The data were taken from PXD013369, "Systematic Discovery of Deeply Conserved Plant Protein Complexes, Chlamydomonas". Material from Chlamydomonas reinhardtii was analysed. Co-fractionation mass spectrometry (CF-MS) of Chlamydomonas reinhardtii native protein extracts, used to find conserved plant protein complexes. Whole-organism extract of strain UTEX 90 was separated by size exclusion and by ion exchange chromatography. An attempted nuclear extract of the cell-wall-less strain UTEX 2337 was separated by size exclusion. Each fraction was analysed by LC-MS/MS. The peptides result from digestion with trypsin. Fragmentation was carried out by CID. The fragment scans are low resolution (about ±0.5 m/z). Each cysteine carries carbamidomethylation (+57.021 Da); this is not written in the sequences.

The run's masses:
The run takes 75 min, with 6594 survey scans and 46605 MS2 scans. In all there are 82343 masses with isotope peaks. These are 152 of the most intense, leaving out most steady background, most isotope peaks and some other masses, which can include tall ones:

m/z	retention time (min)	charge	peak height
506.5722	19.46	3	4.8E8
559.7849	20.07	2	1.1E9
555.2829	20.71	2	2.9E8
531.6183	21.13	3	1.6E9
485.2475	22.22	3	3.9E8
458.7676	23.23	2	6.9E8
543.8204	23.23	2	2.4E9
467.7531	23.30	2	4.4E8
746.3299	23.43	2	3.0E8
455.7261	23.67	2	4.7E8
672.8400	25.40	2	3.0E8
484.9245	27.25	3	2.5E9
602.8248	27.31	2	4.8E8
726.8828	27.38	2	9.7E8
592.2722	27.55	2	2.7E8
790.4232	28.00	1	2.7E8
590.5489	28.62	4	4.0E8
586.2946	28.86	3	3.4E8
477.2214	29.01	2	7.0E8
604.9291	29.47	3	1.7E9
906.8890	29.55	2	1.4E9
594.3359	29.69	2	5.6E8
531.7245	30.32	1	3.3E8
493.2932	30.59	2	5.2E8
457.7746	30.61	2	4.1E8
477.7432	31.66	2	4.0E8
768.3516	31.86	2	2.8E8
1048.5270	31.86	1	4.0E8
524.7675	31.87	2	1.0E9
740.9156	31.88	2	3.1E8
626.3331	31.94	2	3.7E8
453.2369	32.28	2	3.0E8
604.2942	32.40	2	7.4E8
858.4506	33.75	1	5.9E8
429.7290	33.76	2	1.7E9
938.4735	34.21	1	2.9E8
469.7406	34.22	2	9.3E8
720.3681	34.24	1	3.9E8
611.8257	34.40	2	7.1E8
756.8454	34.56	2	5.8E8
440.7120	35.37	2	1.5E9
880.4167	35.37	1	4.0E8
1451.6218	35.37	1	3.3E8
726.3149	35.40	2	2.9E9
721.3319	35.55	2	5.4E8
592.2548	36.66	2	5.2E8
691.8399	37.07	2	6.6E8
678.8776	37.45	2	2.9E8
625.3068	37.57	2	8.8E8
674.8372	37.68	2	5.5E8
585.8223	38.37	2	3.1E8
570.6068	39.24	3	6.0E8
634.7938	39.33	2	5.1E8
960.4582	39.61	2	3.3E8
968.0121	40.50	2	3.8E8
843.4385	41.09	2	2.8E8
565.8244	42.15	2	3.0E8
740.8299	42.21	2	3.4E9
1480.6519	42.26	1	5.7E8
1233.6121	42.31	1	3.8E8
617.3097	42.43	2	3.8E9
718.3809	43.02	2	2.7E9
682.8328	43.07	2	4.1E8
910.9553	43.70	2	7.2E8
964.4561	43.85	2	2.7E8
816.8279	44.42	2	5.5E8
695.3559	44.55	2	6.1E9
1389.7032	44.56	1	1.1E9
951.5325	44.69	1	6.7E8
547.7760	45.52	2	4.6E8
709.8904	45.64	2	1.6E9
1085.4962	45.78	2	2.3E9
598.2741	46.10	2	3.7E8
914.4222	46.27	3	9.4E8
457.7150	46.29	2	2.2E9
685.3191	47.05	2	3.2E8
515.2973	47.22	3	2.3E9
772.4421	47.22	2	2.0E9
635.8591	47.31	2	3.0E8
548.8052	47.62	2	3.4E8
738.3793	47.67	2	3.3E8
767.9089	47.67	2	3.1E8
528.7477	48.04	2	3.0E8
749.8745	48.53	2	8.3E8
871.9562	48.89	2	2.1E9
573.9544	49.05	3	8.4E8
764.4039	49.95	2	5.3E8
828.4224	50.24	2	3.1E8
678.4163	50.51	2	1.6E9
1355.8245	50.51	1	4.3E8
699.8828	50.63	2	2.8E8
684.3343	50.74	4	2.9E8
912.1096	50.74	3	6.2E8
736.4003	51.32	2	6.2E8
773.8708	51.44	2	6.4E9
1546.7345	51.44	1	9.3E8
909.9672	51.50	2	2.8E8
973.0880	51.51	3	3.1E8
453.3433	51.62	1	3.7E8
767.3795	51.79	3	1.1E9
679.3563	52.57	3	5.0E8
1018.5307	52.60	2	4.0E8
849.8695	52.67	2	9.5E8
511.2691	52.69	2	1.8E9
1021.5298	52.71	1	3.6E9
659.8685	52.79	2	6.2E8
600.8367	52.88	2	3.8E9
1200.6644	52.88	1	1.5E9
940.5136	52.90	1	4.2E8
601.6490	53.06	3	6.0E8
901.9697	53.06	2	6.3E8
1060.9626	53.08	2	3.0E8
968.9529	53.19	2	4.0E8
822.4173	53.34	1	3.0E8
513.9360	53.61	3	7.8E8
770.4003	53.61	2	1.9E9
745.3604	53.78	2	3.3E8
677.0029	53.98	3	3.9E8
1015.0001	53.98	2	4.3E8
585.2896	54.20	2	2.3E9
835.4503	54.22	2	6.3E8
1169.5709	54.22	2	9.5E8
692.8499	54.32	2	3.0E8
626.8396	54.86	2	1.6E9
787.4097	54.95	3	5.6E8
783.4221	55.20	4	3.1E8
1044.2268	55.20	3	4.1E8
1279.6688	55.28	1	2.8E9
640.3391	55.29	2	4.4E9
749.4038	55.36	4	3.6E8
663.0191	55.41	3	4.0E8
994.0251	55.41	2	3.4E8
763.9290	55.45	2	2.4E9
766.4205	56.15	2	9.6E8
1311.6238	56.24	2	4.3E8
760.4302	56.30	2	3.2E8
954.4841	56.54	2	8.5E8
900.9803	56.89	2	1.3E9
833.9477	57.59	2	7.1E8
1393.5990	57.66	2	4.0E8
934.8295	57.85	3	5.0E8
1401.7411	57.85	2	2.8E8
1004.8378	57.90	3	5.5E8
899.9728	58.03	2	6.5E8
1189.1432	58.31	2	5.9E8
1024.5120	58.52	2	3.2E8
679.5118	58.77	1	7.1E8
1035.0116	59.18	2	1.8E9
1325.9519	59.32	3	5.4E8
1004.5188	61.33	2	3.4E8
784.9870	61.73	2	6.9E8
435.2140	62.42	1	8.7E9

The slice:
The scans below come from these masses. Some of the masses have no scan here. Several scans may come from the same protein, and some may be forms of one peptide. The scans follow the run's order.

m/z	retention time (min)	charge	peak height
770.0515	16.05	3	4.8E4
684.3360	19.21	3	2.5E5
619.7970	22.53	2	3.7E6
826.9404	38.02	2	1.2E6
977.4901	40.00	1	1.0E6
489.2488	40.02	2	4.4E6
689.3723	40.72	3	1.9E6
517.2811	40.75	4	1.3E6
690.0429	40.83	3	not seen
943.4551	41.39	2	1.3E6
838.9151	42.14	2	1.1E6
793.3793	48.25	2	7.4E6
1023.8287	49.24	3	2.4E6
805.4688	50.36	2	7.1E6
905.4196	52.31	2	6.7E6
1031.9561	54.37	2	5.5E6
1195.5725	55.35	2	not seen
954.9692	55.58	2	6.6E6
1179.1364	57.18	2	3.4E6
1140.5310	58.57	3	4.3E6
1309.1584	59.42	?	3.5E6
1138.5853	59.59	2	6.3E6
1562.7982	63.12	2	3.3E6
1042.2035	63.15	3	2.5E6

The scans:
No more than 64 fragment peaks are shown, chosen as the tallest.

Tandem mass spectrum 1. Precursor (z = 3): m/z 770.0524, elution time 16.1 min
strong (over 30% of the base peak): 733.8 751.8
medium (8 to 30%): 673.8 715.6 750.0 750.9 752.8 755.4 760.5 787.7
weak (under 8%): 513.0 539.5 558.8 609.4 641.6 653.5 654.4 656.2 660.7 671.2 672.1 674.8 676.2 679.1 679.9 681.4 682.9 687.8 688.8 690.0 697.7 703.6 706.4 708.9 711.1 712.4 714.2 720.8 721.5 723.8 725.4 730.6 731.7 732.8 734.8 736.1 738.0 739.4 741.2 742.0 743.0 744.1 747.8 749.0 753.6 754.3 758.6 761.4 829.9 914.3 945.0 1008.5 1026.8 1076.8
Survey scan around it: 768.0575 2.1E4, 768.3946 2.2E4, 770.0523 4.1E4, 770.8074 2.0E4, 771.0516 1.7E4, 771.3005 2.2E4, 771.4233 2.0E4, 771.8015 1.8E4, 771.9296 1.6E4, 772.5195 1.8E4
Call: unidentified

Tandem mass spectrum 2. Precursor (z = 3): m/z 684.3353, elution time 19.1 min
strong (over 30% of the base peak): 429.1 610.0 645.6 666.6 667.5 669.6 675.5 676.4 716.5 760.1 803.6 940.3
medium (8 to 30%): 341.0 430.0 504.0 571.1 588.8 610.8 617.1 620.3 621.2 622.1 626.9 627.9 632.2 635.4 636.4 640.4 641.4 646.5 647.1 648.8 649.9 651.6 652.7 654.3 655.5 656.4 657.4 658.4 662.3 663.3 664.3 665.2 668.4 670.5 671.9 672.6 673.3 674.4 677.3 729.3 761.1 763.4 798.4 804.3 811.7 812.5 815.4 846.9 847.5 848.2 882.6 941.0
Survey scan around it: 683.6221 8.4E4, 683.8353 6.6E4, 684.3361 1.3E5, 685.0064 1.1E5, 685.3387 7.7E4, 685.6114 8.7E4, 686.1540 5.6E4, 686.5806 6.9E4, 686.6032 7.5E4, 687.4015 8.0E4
Call: TADASSSAAAPDAPRPGFHPK
Confidence: 0.90
Protein: tRNA pseudouridine(55) synthase (CHLRE_16g690250v5, A0A2K3CU80)
Labelled peaks:
610.0  y11²⁺
620.3  b7
645.6  y12²⁺
673.3  b8-H2O
716.5  y14²⁺
760.1  y15²⁺
803.6  y16²⁺
846.9  y17²⁺
882.6  y18²⁺
940.3  y19²⁺

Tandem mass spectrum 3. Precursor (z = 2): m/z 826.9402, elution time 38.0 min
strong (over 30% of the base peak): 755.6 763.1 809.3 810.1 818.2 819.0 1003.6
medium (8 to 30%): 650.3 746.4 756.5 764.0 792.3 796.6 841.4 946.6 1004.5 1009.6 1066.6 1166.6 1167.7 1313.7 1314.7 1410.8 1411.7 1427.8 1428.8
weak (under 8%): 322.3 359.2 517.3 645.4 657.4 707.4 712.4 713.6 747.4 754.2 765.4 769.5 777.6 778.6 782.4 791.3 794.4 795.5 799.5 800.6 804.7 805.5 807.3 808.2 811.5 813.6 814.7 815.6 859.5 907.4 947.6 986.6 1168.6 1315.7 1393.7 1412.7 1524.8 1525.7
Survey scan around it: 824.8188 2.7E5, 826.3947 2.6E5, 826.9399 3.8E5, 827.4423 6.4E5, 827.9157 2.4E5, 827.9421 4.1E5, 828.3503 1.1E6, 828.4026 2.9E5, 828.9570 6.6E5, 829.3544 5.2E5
Call: KPNFYGSLTQAATVR
Confidence: 0.99
Protein: inositol-3-phosphate synthase (CHLRE_03g180250v5, A8IDE6)
Labelled peaks:
322.3  b3-H2O
517.3  y5
645.4  y6
650.3  b5
657.4  y12²⁺
707.4  b6
746.4  y7
747.4  y7 13C
763.1  y14²⁺
794.4  b7
818.2  parent-H2O²⁺
841.4  y8-H2O
859.5  y8
907.4  b8
946.6  y9
947.6  y9 13C
986.6  y10-NH3
1003.6  y10
1004.5  y10 13C
1166.6  y11
1167.7  y11 13C
1313.7  y12
1314.7  y12 13C
1410.8  y13-NH3
1411.7  y13-NH3 13C
1427.8  y13
1428.8  y13 13C
1524.8  y14
1525.7  y14 13C

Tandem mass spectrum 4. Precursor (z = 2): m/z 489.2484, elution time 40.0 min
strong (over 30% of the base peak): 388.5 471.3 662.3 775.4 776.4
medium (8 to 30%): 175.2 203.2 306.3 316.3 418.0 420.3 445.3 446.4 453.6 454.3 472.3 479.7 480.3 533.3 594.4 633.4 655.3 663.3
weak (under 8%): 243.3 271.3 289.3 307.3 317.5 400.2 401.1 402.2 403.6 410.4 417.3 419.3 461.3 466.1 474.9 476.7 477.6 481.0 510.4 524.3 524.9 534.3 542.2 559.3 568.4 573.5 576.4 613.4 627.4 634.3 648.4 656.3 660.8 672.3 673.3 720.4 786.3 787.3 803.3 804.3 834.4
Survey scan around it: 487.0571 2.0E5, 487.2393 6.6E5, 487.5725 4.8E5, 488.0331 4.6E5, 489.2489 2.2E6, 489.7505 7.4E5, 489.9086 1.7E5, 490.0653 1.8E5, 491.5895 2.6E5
Call: AMLENIMR
Confidence: 0.99
Protein: inositol-3-phosphate synthase (CHLRE_03g180250v5, A8IDE6)
Labelled peaks:
175.2  y1 or a2
203.2  b2
289.3  y2-NH3
306.3  y2
316.3  b3
388.5  y6²⁺
419.3  y3
445.3  b4
480.3  parent-H2O²⁺
533.3  y4
534.3  y4 13C
542.2  b5-NH3
559.3  b5
655.3  b6-NH3
656.3  b6-NH3 13C
662.3  y5
663.3  y5 13C
672.3  b6
673.3  b6 13C
775.4  y6
776.4  y6 13C
803.3  b7
804.3  b7 13C

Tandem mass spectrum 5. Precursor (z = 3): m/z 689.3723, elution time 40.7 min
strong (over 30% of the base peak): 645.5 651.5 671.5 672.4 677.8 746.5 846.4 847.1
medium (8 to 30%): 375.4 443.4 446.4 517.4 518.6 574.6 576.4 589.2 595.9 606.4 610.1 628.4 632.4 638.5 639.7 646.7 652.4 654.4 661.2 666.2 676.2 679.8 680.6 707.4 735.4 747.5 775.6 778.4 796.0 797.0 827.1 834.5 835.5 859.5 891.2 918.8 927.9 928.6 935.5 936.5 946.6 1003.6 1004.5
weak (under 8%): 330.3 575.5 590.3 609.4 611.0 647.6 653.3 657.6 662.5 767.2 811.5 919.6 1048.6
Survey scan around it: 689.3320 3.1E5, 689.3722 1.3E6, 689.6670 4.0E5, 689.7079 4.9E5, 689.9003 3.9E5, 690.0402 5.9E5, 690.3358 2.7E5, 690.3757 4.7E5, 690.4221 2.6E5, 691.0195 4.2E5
Against scan 3, this peptide measures about 413.23 Da heavier. The peaks in common include scan 3's y5, y6, y7, y8, y10 and y12²⁺.
Call: DGLKKPNFYGSLTQAATVR
Confidence: 0.99
Protein: inositol-3-phosphate synthase (CHLRE_03g180250v5, A8IDE6)
Labelled peaks:
375.4  y3
446.4  y4
517.4  y5
628.4  y6-NH3
645.5  y6
646.7  y6 13C
651.5  y18³⁺
657.6  y12²⁺
661.2  b12²⁺
746.5  y7
747.5  y7 13C
775.6  b14²⁺
827.1  y15²⁺
846.4  b16²⁺
859.5  y8
891.2  y16²⁺
946.6  y9 or b18²⁺
1003.6  y10
1004.5  y10 13C

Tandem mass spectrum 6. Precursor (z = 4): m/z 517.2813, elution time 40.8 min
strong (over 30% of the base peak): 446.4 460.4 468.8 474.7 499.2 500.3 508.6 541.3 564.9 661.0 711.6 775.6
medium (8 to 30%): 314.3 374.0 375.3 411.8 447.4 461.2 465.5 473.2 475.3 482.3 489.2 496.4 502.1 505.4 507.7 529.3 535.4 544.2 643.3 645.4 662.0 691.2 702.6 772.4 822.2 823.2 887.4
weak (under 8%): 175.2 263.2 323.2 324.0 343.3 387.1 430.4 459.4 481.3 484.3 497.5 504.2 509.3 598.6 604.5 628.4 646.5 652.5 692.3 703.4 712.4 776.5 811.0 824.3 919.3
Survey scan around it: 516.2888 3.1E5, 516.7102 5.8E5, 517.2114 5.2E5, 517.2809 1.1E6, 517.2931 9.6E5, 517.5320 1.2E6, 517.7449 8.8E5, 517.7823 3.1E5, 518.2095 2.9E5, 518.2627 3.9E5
The same neutral mass as scan 5, in a different charge state and at about the same time. The peaks in common include that scan's b12²⁺, b14²⁺, y3, y4 and y6.
Call: DGLKKPNFYGSLTQAATVR
Confidence: 0.99
Protein: inositol-3-phosphate synthase (CHLRE_03g180250v5, A8IDE6)
Labelled peaks:
175.2  y1
323.2  y6²⁺
374.0  y7²⁺
375.3  y3
430.4  y8²⁺
446.4  y4
447.4  y4 13C
474.7  b13³⁺
541.3  b15³⁺
564.9  b16³⁺
604.5  b11²⁺
628.4  y6-NH3
645.4  y6
646.5  y6 13C
661.0  b12²⁺
702.6  b13-H2O²⁺
711.6  b13²⁺
775.6  b14²⁺
811.0  b15²⁺

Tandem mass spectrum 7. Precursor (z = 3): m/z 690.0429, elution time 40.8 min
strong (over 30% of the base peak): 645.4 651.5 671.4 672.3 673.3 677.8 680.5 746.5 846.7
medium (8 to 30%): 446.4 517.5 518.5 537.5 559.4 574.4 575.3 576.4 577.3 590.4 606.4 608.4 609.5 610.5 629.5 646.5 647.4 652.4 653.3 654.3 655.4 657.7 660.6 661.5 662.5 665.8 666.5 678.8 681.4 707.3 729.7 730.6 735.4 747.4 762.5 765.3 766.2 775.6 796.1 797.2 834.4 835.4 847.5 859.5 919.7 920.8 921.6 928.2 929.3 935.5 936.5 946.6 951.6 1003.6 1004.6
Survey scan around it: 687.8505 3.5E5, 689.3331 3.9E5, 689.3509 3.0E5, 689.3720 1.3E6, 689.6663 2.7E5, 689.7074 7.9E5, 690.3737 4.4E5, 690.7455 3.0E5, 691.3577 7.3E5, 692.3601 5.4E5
Call: DGLKKPNFYGSLTQAATVR with an M+2 precursor
Confidence: 0.99
Protein: inositol-3-phosphate synthase (CHLRE_03g180250v5, A8IDE6)
Labelled peaks:
446.4  y4
517.5  y5 or b14³⁺
645.4  y6
646.5  y6 13C
651.5  y18³⁺
657.7  y12²⁺
735.4  b7-H2O
746.5  y7
747.4  y7 13C
775.6  b14²⁺
846.7  b16²⁺
859.5  y8
946.6  y9
1003.6  y10
1004.6  y10 13C

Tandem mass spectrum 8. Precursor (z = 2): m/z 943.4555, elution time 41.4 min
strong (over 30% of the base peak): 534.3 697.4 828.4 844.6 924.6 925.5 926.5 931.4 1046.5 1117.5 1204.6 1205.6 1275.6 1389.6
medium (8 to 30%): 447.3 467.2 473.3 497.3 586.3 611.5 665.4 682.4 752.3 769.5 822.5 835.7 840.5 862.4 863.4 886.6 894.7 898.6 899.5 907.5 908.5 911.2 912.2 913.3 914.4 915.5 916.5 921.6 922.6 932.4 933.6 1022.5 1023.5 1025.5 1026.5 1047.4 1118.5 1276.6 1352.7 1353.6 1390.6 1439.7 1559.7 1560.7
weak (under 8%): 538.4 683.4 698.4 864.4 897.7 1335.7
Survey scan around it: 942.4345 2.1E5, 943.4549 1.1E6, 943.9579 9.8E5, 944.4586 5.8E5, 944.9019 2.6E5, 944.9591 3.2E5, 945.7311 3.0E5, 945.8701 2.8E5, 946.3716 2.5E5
Call: VVQGLNASADSFYSSQGR
Confidence: 0.99
Protein: Nucleoside phosphorylase domain-containing protein (CHLRE_08g363300v5, A0A2K3DGN8)
Labelled peaks:
447.3  y4
497.3  b5
534.3  y5
611.5  b6
665.4  b7-NH3
682.4  b7
683.4  b7 13C
697.4  y6
698.4  y6 13C
752.3  b8-NH3 or y14²⁺
769.5  b8
822.5  b9-H2O
840.5  b9
844.6  y16²⁺ or y7
914.4  y8-NH3
931.4  y8
932.4  y8 13C
1025.5  b11-NH3
1026.5  b11-NH3 13C
1046.5  y9
1047.4  y9 13C
1117.5  y10
1118.5  y10 13C
1204.6  y11
1205.6  y11 13C
1275.6  y12
1276.6  y12 13C
1335.7  b13-NH3
1352.7  b13
1353.6  b13 13C
1389.6  y13
1390.6  y13 13C
1439.7  b14
1559.7  y15
1560.7  y15 13C

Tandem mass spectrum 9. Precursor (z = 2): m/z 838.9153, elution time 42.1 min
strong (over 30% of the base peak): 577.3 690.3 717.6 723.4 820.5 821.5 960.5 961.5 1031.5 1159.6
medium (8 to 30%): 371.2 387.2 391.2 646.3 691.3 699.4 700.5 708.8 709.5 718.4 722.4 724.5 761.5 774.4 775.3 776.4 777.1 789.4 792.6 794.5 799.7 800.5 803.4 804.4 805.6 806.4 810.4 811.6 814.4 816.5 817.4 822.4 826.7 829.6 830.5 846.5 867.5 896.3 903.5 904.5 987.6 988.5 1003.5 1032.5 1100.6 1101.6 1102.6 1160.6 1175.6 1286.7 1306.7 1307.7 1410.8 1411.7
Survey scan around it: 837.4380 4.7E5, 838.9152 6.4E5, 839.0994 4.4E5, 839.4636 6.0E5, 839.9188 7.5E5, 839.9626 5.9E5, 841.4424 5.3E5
Call: LEQFGAAGGGVLGESER
Confidence: 0.99
Protein: NusG-like N-terminal domain-containing protein (CHLRE_06g284550v5, A0A2K3DPV0)
Labelled peaks:
371.2  b3
391.2  y3
577.3  y5
646.3  b6
690.3  y6
691.3  y6 13C
699.4  b7-H2O
774.4  b8
789.4  y7
803.4  a9
814.4  b9-NH3
846.5  y8
903.5  y9
904.5  y9 13C
960.5  y10
961.5  y10 13C
987.6  b11
988.5  b11 13C
1031.5  y11
1032.5  y11 13C
1100.6  b12
1101.6  b12 13C
1102.6  y12
1159.6  y13
1160.6  y13 13C
1286.7  b14
1306.7  y14
1307.7  y14 13C

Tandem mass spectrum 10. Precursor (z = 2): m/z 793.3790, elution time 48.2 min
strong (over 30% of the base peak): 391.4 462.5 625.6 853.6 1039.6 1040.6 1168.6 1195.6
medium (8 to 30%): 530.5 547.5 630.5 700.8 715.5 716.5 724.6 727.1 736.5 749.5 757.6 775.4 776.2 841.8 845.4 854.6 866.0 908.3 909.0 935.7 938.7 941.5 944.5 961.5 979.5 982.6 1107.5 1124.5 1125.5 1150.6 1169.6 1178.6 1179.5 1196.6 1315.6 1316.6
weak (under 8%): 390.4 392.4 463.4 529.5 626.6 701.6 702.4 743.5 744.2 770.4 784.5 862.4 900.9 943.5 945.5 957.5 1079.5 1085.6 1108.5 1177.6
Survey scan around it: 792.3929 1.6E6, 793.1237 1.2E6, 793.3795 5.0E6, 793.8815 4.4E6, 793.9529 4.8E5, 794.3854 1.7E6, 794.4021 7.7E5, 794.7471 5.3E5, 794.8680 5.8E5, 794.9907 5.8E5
Call: VGNFEGEEVYAPFK
Confidence: 0.99
Protein: inositol-3-phosphate synthase (CHLRE_03g180250v5, A8IDE6)
Labelled peaks:
390.4  a4
391.4  y3
392.4  y3 13C
462.5  y4
463.4  y4 13C
529.5  b5-H2O
530.5  b5-NH3
547.5  b5
625.6  y5
626.6  y5 13C
715.5  y12²⁺ or b7-H2O
724.6  y6
744.2  y13²⁺
784.5  parent-H2O²⁺
845.4  b8-NH3
853.6  y7
854.6  y7 13C
862.4  b8
943.5  b9-H2O
944.5  b9-NH3
945.5  b9-NH3 13C
961.5  b9
982.6  y8
1039.6  y9
1040.6  y9 13C
1107.5  b10-NH3
1108.5  b10-NH3 13C
1124.5  b10
1125.5  b10 13C
1150.6  y10-H2O
1168.6  y10
1169.6  y10 13C
1177.6  b11-H2O
1178.6  b11-NH3
1179.5  b11-NH3 13C
1195.6  b11
1196.6  b11 13C
1315.6  y11
1316.6  y11 13C

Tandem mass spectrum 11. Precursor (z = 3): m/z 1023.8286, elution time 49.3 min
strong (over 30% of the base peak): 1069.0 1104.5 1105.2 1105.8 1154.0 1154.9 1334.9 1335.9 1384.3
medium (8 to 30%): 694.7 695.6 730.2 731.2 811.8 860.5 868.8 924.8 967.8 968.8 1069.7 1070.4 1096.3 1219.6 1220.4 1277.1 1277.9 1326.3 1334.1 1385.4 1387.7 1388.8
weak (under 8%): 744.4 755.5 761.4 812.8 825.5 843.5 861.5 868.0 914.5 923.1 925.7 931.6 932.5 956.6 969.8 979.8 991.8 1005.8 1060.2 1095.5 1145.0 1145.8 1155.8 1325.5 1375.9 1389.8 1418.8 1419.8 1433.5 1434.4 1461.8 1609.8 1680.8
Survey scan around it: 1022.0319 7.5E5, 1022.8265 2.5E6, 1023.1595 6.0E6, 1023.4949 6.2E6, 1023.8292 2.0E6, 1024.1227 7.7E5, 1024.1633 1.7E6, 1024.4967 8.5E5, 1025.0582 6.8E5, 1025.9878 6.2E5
Call: SNVVDDMVASN(+0.98)SILYAPGEHPDHCVVIK with an M+2 precursor
Confidence: 0.90
Protein: inositol-3-phosphate synthase (CHLRE_03g180250v5, A8IDE6)
Labelled peaks:
755.5  y6
761.4  b7
860.5  b8
861.5  b8 13C
868.0  y15²⁺
924.8  y16²⁺
931.6  b9
932.5  b9 13C
967.8  y17²⁺ or y8
1069.0  y19²⁺
1104.5  y9
1154.0  y21²⁺
1219.6  y22²⁺
1277.1  y23²⁺
1334.9  y24²⁺
1384.3  y25²⁺
1387.7  y12
1388.8  y12 13C
1609.8  b15
1680.8  b16

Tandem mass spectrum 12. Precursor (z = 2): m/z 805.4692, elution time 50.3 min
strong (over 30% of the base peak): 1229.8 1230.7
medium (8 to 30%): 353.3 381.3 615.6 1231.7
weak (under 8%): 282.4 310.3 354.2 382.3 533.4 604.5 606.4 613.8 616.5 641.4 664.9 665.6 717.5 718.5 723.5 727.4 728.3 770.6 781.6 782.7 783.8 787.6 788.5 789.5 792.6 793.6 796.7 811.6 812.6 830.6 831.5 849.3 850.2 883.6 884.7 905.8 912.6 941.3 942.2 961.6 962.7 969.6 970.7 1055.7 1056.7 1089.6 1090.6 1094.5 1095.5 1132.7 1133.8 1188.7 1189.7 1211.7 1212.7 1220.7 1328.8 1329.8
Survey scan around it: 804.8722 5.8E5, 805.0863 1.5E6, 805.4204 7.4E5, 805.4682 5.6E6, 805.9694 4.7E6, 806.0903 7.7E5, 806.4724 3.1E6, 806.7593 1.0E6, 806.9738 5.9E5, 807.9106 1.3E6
Call: APLVPYGTPVVNALAK
Confidence: 0.99
Protein: inositol-3-phosphate synthase (CHLRE_03g180250v5, A8IDE6)
Labelled peaks:
282.4  b3
353.3  a4
381.3  b4
382.3  b4 13C
615.6  y6 or y12²⁺
641.4  b6
781.6  b8-H2O
782.7  b8-H2O 13C
796.7  parent-H2O²⁺
811.6  y8
812.6  y8 13C
912.6  y9
969.6  y10
970.7  y10 13C
1132.7  y11
1133.8  y11 13C
1211.7  y12-H2O
1229.8  y12
1230.7  y12 13C
1328.8  y13
1329.8  y13 13C

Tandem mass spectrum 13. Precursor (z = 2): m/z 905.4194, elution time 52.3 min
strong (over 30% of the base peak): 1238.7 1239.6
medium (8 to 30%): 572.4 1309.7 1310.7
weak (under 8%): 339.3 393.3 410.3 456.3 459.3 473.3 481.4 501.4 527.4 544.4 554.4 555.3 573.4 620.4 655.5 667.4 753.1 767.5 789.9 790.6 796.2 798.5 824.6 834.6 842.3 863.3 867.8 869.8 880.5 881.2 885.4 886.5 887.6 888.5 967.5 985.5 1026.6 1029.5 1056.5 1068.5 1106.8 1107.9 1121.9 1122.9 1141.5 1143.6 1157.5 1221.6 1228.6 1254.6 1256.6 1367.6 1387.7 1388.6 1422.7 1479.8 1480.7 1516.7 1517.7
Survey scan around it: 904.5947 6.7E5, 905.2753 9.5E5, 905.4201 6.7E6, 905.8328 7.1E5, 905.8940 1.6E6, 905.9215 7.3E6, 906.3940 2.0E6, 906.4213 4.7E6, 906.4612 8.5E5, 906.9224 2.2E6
Call: ACVGLAPDNNMLMEFK
Confidence: 0.99
Protein: inositol-3-phosphate synthase (CHLRE_03g180250v5, A8IDE6)
Labelled peaks:
473.3  a5
501.4  b5
544.4  a6
572.4  b6
573.4  b6 13C
667.4  y5
789.9  y14²⁺
798.5  y6
880.5  b9-H2O
1026.6  y8
1143.6  b11
1238.7  y10
1239.6  y10 13C
1256.6  b12
1309.7  y11
1310.7  y11 13C
1387.7  b13
1388.6  b13 13C
1422.7  y12
1479.8  y13
1480.7  y13 13C
1516.7  b14
1517.7  b14 13C

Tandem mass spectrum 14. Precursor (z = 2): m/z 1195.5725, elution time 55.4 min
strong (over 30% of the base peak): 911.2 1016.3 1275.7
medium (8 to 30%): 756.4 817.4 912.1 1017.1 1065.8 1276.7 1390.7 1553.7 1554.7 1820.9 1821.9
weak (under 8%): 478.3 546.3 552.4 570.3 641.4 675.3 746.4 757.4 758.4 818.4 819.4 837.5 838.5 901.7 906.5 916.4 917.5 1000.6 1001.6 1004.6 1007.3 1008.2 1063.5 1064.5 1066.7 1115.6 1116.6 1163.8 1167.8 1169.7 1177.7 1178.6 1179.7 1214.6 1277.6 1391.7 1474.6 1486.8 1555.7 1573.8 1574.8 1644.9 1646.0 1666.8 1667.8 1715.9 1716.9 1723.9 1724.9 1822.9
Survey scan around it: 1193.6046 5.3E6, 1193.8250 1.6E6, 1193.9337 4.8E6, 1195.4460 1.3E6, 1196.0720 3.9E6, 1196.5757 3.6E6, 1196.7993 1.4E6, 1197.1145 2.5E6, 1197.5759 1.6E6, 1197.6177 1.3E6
Call: EMVPLPGIYDPDFVAANQEER
Confidence: 0.99
Protein: inositol-3-phosphate synthase (CHLRE_03g180250v5, A8IDE6)
Labelled peaks:
570.3  b5
675.3  y5
746.4  y6
817.4  y7
818.4  y7 13C
837.5  b8
838.5  b8 13C
911.2  y16²⁺
916.4  y8
917.5  y8 13C
1000.6  b9
1001.6  b9 13C
1016.3  y18²⁺
1063.5  y9
1064.5  y9 13C
1065.8  y19²⁺
1115.6  b10
1116.6  b10 13C
1178.6  y10
1179.7  y10 13C
1275.7  y11
1276.7  y11 13C
1390.7  y12
1391.7  y12 13C
1553.7  y13
1554.7  y13 13C
1573.8  b14
1574.8  b14 13C
1644.9  b15
1646.0  b15 13C
1666.8  y14
1667.8  y14 13C
1715.9  b16
1716.9  b16 13C
1723.9  y15
1724.9  y15 13C
1820.9  y16
1821.9  y16 13C

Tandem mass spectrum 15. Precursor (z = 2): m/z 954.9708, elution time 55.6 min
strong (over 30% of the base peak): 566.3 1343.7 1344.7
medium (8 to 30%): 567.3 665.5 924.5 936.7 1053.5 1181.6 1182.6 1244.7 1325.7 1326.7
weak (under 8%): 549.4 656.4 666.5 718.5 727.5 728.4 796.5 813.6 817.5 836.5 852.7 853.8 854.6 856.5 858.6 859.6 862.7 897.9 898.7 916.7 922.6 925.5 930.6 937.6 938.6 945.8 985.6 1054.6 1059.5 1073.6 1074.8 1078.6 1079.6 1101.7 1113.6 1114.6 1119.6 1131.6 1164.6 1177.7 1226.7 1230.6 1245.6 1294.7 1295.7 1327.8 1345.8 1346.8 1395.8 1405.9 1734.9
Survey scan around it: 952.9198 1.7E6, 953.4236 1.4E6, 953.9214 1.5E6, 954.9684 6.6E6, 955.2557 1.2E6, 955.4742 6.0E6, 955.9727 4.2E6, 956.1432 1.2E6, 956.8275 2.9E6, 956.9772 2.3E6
Call: VLDWTLQEQMVPYMR
Confidence: 0.99
Protein: inositol-3-phosphate synthase (CHLRE_03g180250v5, A8IDE6)
Labelled peaks:
549.4  y4-NH3
566.3  y4
567.3  y4 13C
665.5  y5
666.5  y5 13C
728.4  b6
796.5  y6
856.5  b7
924.5  y7
925.5  y7 13C
985.6  b8
1053.5  y8
1054.6  y8 13C
1113.6  b9
1114.6  b9 13C
1164.6  y9-NH3
1181.6  y9
1182.6  y9 13C
1226.7  b10-H2O
1244.7  b10
1245.6  b10 13C
1294.7  y10
1295.7  y10 13C
1325.7  b11-H2O
1343.7  b11
1344.7  b11 13C
1395.8  y11
1734.9  b14

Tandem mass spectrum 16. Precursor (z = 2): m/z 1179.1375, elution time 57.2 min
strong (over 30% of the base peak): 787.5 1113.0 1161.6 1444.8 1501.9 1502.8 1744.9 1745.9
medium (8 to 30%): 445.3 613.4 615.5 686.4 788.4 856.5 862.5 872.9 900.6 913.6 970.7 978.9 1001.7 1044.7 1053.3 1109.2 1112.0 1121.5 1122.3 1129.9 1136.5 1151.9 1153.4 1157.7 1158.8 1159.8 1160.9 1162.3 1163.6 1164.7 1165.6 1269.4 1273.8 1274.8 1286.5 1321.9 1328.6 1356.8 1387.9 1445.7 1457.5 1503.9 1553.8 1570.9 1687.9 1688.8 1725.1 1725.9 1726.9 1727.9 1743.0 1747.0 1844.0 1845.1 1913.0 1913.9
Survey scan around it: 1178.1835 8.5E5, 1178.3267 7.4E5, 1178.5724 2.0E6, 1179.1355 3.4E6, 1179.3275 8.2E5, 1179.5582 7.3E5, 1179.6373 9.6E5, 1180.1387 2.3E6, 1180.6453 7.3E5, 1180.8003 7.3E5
Call: LGVMLVGWGGNNGTTLTAGILANK
Confidence: 0.99
Protein: inositol-3-phosphate synthase (CHLRE_03g180250v5, A8IDE6)
Labelled peaks:
445.3  y4
613.4  b6
615.5  y6
686.4  y7
787.5  y8
788.4  y8 13C
856.5  b8
872.9  y18²⁺
900.6  y9
913.6  b9
970.7  b10
1001.7  y10
1044.7  y21²⁺
1159.8  y12
1160.9  y12 13C
1273.8  y13
1274.8  y13 13C
1356.8  b14
1387.9  y14
1444.8  y15
1445.7  y15 13C
1501.9  y16
1502.8  y16 13C
1553.8  b16-NH3
1570.9  b16
1687.9  y17
1688.8  y17 13C
1725.9  b18-NH3
1743.0  b18
1744.9  y18
1745.9  y18 13C
1844.0  y19
1845.1  y19 13C
1913.0  b20
1913.9  b20 13C

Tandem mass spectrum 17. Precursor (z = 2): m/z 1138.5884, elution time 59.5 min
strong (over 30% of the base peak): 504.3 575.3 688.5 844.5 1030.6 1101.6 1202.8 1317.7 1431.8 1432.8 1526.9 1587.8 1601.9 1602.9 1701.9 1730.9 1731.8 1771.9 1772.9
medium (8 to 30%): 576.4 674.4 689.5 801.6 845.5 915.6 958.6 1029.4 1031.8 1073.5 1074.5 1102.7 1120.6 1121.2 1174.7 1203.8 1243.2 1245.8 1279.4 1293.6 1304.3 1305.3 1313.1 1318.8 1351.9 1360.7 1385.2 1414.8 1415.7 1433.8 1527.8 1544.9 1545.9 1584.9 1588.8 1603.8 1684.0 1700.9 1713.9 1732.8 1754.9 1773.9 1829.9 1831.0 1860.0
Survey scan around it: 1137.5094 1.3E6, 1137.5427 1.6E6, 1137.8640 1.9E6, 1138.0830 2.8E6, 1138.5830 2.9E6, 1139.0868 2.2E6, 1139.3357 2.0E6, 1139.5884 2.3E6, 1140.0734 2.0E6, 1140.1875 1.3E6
Call: FAQVVEGLNDTADNLLASIER with an M+1 precursor
Confidence: 0.99
Protein: inositol-3-phosphate synthase (CHLRE_03g180250v5, A8IDE6)
Labelled peaks:
504.3  y4
575.3  y5
576.4  y5 13C
674.4  b6
688.5  y6
689.5  y6 13C
801.6  y7
844.5  b8
845.5  b8 13C
915.6  y8 or y17²⁺
958.6  b9
1029.4  y19²⁺
1030.6  y9
1031.8  y9 13C
1073.5  b10
1101.6  y10
1102.7  y10 13C
1174.7  b11
1202.8  y11
1203.8  y11 13C
1317.7  y12
1318.8  y12 13C
1360.7  b13
1414.8  y13-NH3
1415.7  y13-NH3 13C
1431.8  y13
1432.8  y13 13C
1544.9  y14
1545.9  y14 13C
1584.9  y15-NH3
1587.8  b15
1588.8  b15 13C
1601.9  y15
1602.9  y15 13C
1684.0  b16-NH3
1700.9  b16
1713.9  y16-NH3
1730.9  y16
1731.8  y16 13C
1754.9  b17-NH3
1771.9  b17
1772.9  b17 13C
1829.9  y17
1831.0  y17 13C

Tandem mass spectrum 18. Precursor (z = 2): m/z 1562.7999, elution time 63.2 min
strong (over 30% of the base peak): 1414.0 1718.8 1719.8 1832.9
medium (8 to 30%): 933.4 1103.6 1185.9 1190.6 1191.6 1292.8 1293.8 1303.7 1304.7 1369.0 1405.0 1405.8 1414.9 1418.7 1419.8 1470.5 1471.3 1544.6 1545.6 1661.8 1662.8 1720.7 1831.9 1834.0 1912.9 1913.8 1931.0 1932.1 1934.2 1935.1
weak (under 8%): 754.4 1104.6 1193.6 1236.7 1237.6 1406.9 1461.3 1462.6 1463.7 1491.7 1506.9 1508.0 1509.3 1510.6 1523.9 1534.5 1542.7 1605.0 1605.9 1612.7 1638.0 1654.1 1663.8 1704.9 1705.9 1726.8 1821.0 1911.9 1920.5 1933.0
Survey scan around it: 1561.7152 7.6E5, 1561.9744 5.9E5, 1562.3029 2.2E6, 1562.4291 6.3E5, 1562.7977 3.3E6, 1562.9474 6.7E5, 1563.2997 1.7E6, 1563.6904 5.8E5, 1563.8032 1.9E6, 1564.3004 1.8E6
Call: ALLPMVEPNDIVLGGWDISGLNLAEAMER with an M+1 precursor
Confidence: 0.90
Protein: inositol-3-phosphate synthase (CHLRE_03g180250v5, A8IDE6)
Labelled peaks:
754.4  b7
933.4  y8
1103.6  y10
1104.6  y10 13C
1185.9  y22²⁺
1190.6  y11
1191.6  y11 13C
1193.6  b11
1292.8  b12
1293.8  b12 13C
1303.7  y12
1304.7  y12 13C
1405.8  b13
1406.9  b13 13C
1414.0  y26²⁺
1418.7  y13
1419.8  y13 13C
1461.3  y27-H2O²⁺
1470.5  y27²⁺
1661.8  y15
1662.8  y15 13C
1705.9  b16
1718.8  y16
1719.8  y16 13C
1821.0  b17
1831.9  y17
1832.9  y17 13C
1912.9  y18-H2O
1913.8  y18-H2O 13C
1931.0  y18
1932.1  y18 13C
1934.2  b18
1935.1  b18 13C

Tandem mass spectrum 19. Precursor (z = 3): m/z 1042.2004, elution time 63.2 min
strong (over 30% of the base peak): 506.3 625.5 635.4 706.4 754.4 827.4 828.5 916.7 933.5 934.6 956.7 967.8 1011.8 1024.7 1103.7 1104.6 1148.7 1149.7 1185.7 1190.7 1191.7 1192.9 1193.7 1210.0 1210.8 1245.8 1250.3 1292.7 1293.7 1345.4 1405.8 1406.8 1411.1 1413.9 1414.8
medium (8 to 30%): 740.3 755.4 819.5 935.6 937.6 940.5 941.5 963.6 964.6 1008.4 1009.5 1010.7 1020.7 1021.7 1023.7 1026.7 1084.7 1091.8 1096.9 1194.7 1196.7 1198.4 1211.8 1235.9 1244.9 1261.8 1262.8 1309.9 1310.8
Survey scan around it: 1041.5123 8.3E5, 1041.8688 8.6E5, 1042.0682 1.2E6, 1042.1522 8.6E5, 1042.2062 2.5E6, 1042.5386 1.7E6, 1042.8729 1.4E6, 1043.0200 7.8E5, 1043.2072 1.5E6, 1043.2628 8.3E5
Call: ALLPMVEPNDIVLGGWDISGLNLAEAMER with an M+1 precursor
Confidence: 0.90
Protein: inositol-3-phosphate synthase (CHLRE_03g180250v5, A8IDE6)
Labelled peaks:
506.3  y4
625.5  b6
635.4  y5
706.4  y6
754.4  b7
755.4  b7 13C
819.5  y7
916.7  y17²⁺
933.5  y8
934.6  y8 13C
937.6  a9
967.8  b18²⁺
1103.7  y10
1104.6  y10 13C
1185.7  y22²⁺
1190.7  y11
1191.7  y11 13C
1193.7  b11
1194.7  b11 13C
1210.0  b23²⁺
1250.3  y23²⁺
1292.7  b12
1293.7  b12 13C
1309.9  b25²⁺
1345.4  b26²⁺
1405.8  b13
1406.8  b13 13C
1411.1  b27²⁺
1413.9  y26²⁺

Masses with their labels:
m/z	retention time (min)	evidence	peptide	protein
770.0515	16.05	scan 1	unknown	-
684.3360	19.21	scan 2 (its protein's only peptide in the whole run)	TADASSSAAAPDAPRPGFHPK	tRNA pseudouridine(55) synthase (A0A2K3CU80) (rests on one peptide)
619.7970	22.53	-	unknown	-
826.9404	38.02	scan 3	KPNFYGSLTQAATVR	inositol-3-phosphate synthase (A8IDE6)
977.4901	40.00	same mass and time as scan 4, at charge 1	AMLENIMR	inositol-3-phosphate synthase (A8IDE6)
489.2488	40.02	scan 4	AMLENIMR	inositol-3-phosphate synthase (A8IDE6)
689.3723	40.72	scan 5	DGLKKPNFYGSLTQAATVR	inositol-3-phosphate synthase (A8IDE6)
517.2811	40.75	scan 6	DGLKKPNFYGSLTQAATVR	inositol-3-phosphate synthase (A8IDE6)
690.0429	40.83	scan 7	DGLKKPNFYGSLTQAATVR with an M+2 precursor	inositol-3-phosphate synthase (A8IDE6)
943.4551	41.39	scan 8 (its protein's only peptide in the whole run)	VVQGLNASADSFYSSQGR	Nucleoside phosphorylase domain-containing protein (A0A2K3DGN8) (rests on one peptide)
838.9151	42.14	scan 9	LEQFGAAGGGVLGESER	NusG-like N-terminal domain-containing protein (A0A2K3DPV0)
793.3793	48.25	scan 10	VGNFEGEEVYAPFK	inositol-3-phosphate synthase (A8IDE6)
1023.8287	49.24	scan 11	SNVVDDMVASN(+0.98)SILYAPGEHPDHCVVIK with an M+2 precursor	inositol-3-phosphate synthase (A8IDE6)
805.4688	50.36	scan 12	APLVPYGTPVVNALAK	inositol-3-phosphate synthase (A8IDE6)
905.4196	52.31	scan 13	ACVGLAPDNNMLMEFK	inositol-3-phosphate synthase (A8IDE6)
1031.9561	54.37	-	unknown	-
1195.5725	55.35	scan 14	EMVPLPGIYDPDFVAANQEER	inositol-3-phosphate synthase (A8IDE6)
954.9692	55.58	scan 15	VLDWTLQEQMVPYMR	inositol-3-phosphate synthase (A8IDE6)
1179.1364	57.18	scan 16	LGVMLVGWGGNNGTTLTAGILANK	inositol-3-phosphate synthase (A8IDE6)
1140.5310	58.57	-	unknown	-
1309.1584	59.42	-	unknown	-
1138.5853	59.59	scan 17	FAQVVEGLNDTADNLLASIER with an M+1 precursor	inositol-3-phosphate synthase (A8IDE6)
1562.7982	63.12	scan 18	ALLPMVEPNDIVLGGWDISGLNLAEAMER with an M+1 precursor	inositol-3-phosphate synthase (A8IDE6)
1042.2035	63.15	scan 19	ALLPMVEPNDIVLGGWDISGLNLAEAMER with an M+1 precursor	inositol-3-phosphate synthase (A8IDE6)

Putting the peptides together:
- Scans 3, 4, 5, 6, 7, 10, 11, 12, 13, 14, 15, 16, 17, 18 and 19: 12 peptides of inositol-3-phosphate synthase (CHLRE_03g180250v5, A8IDE6). These scans cover residues 59-82, 91-152, 155-190, 233-253, 357-384, 466-481 and 484-507 of its 507 residues.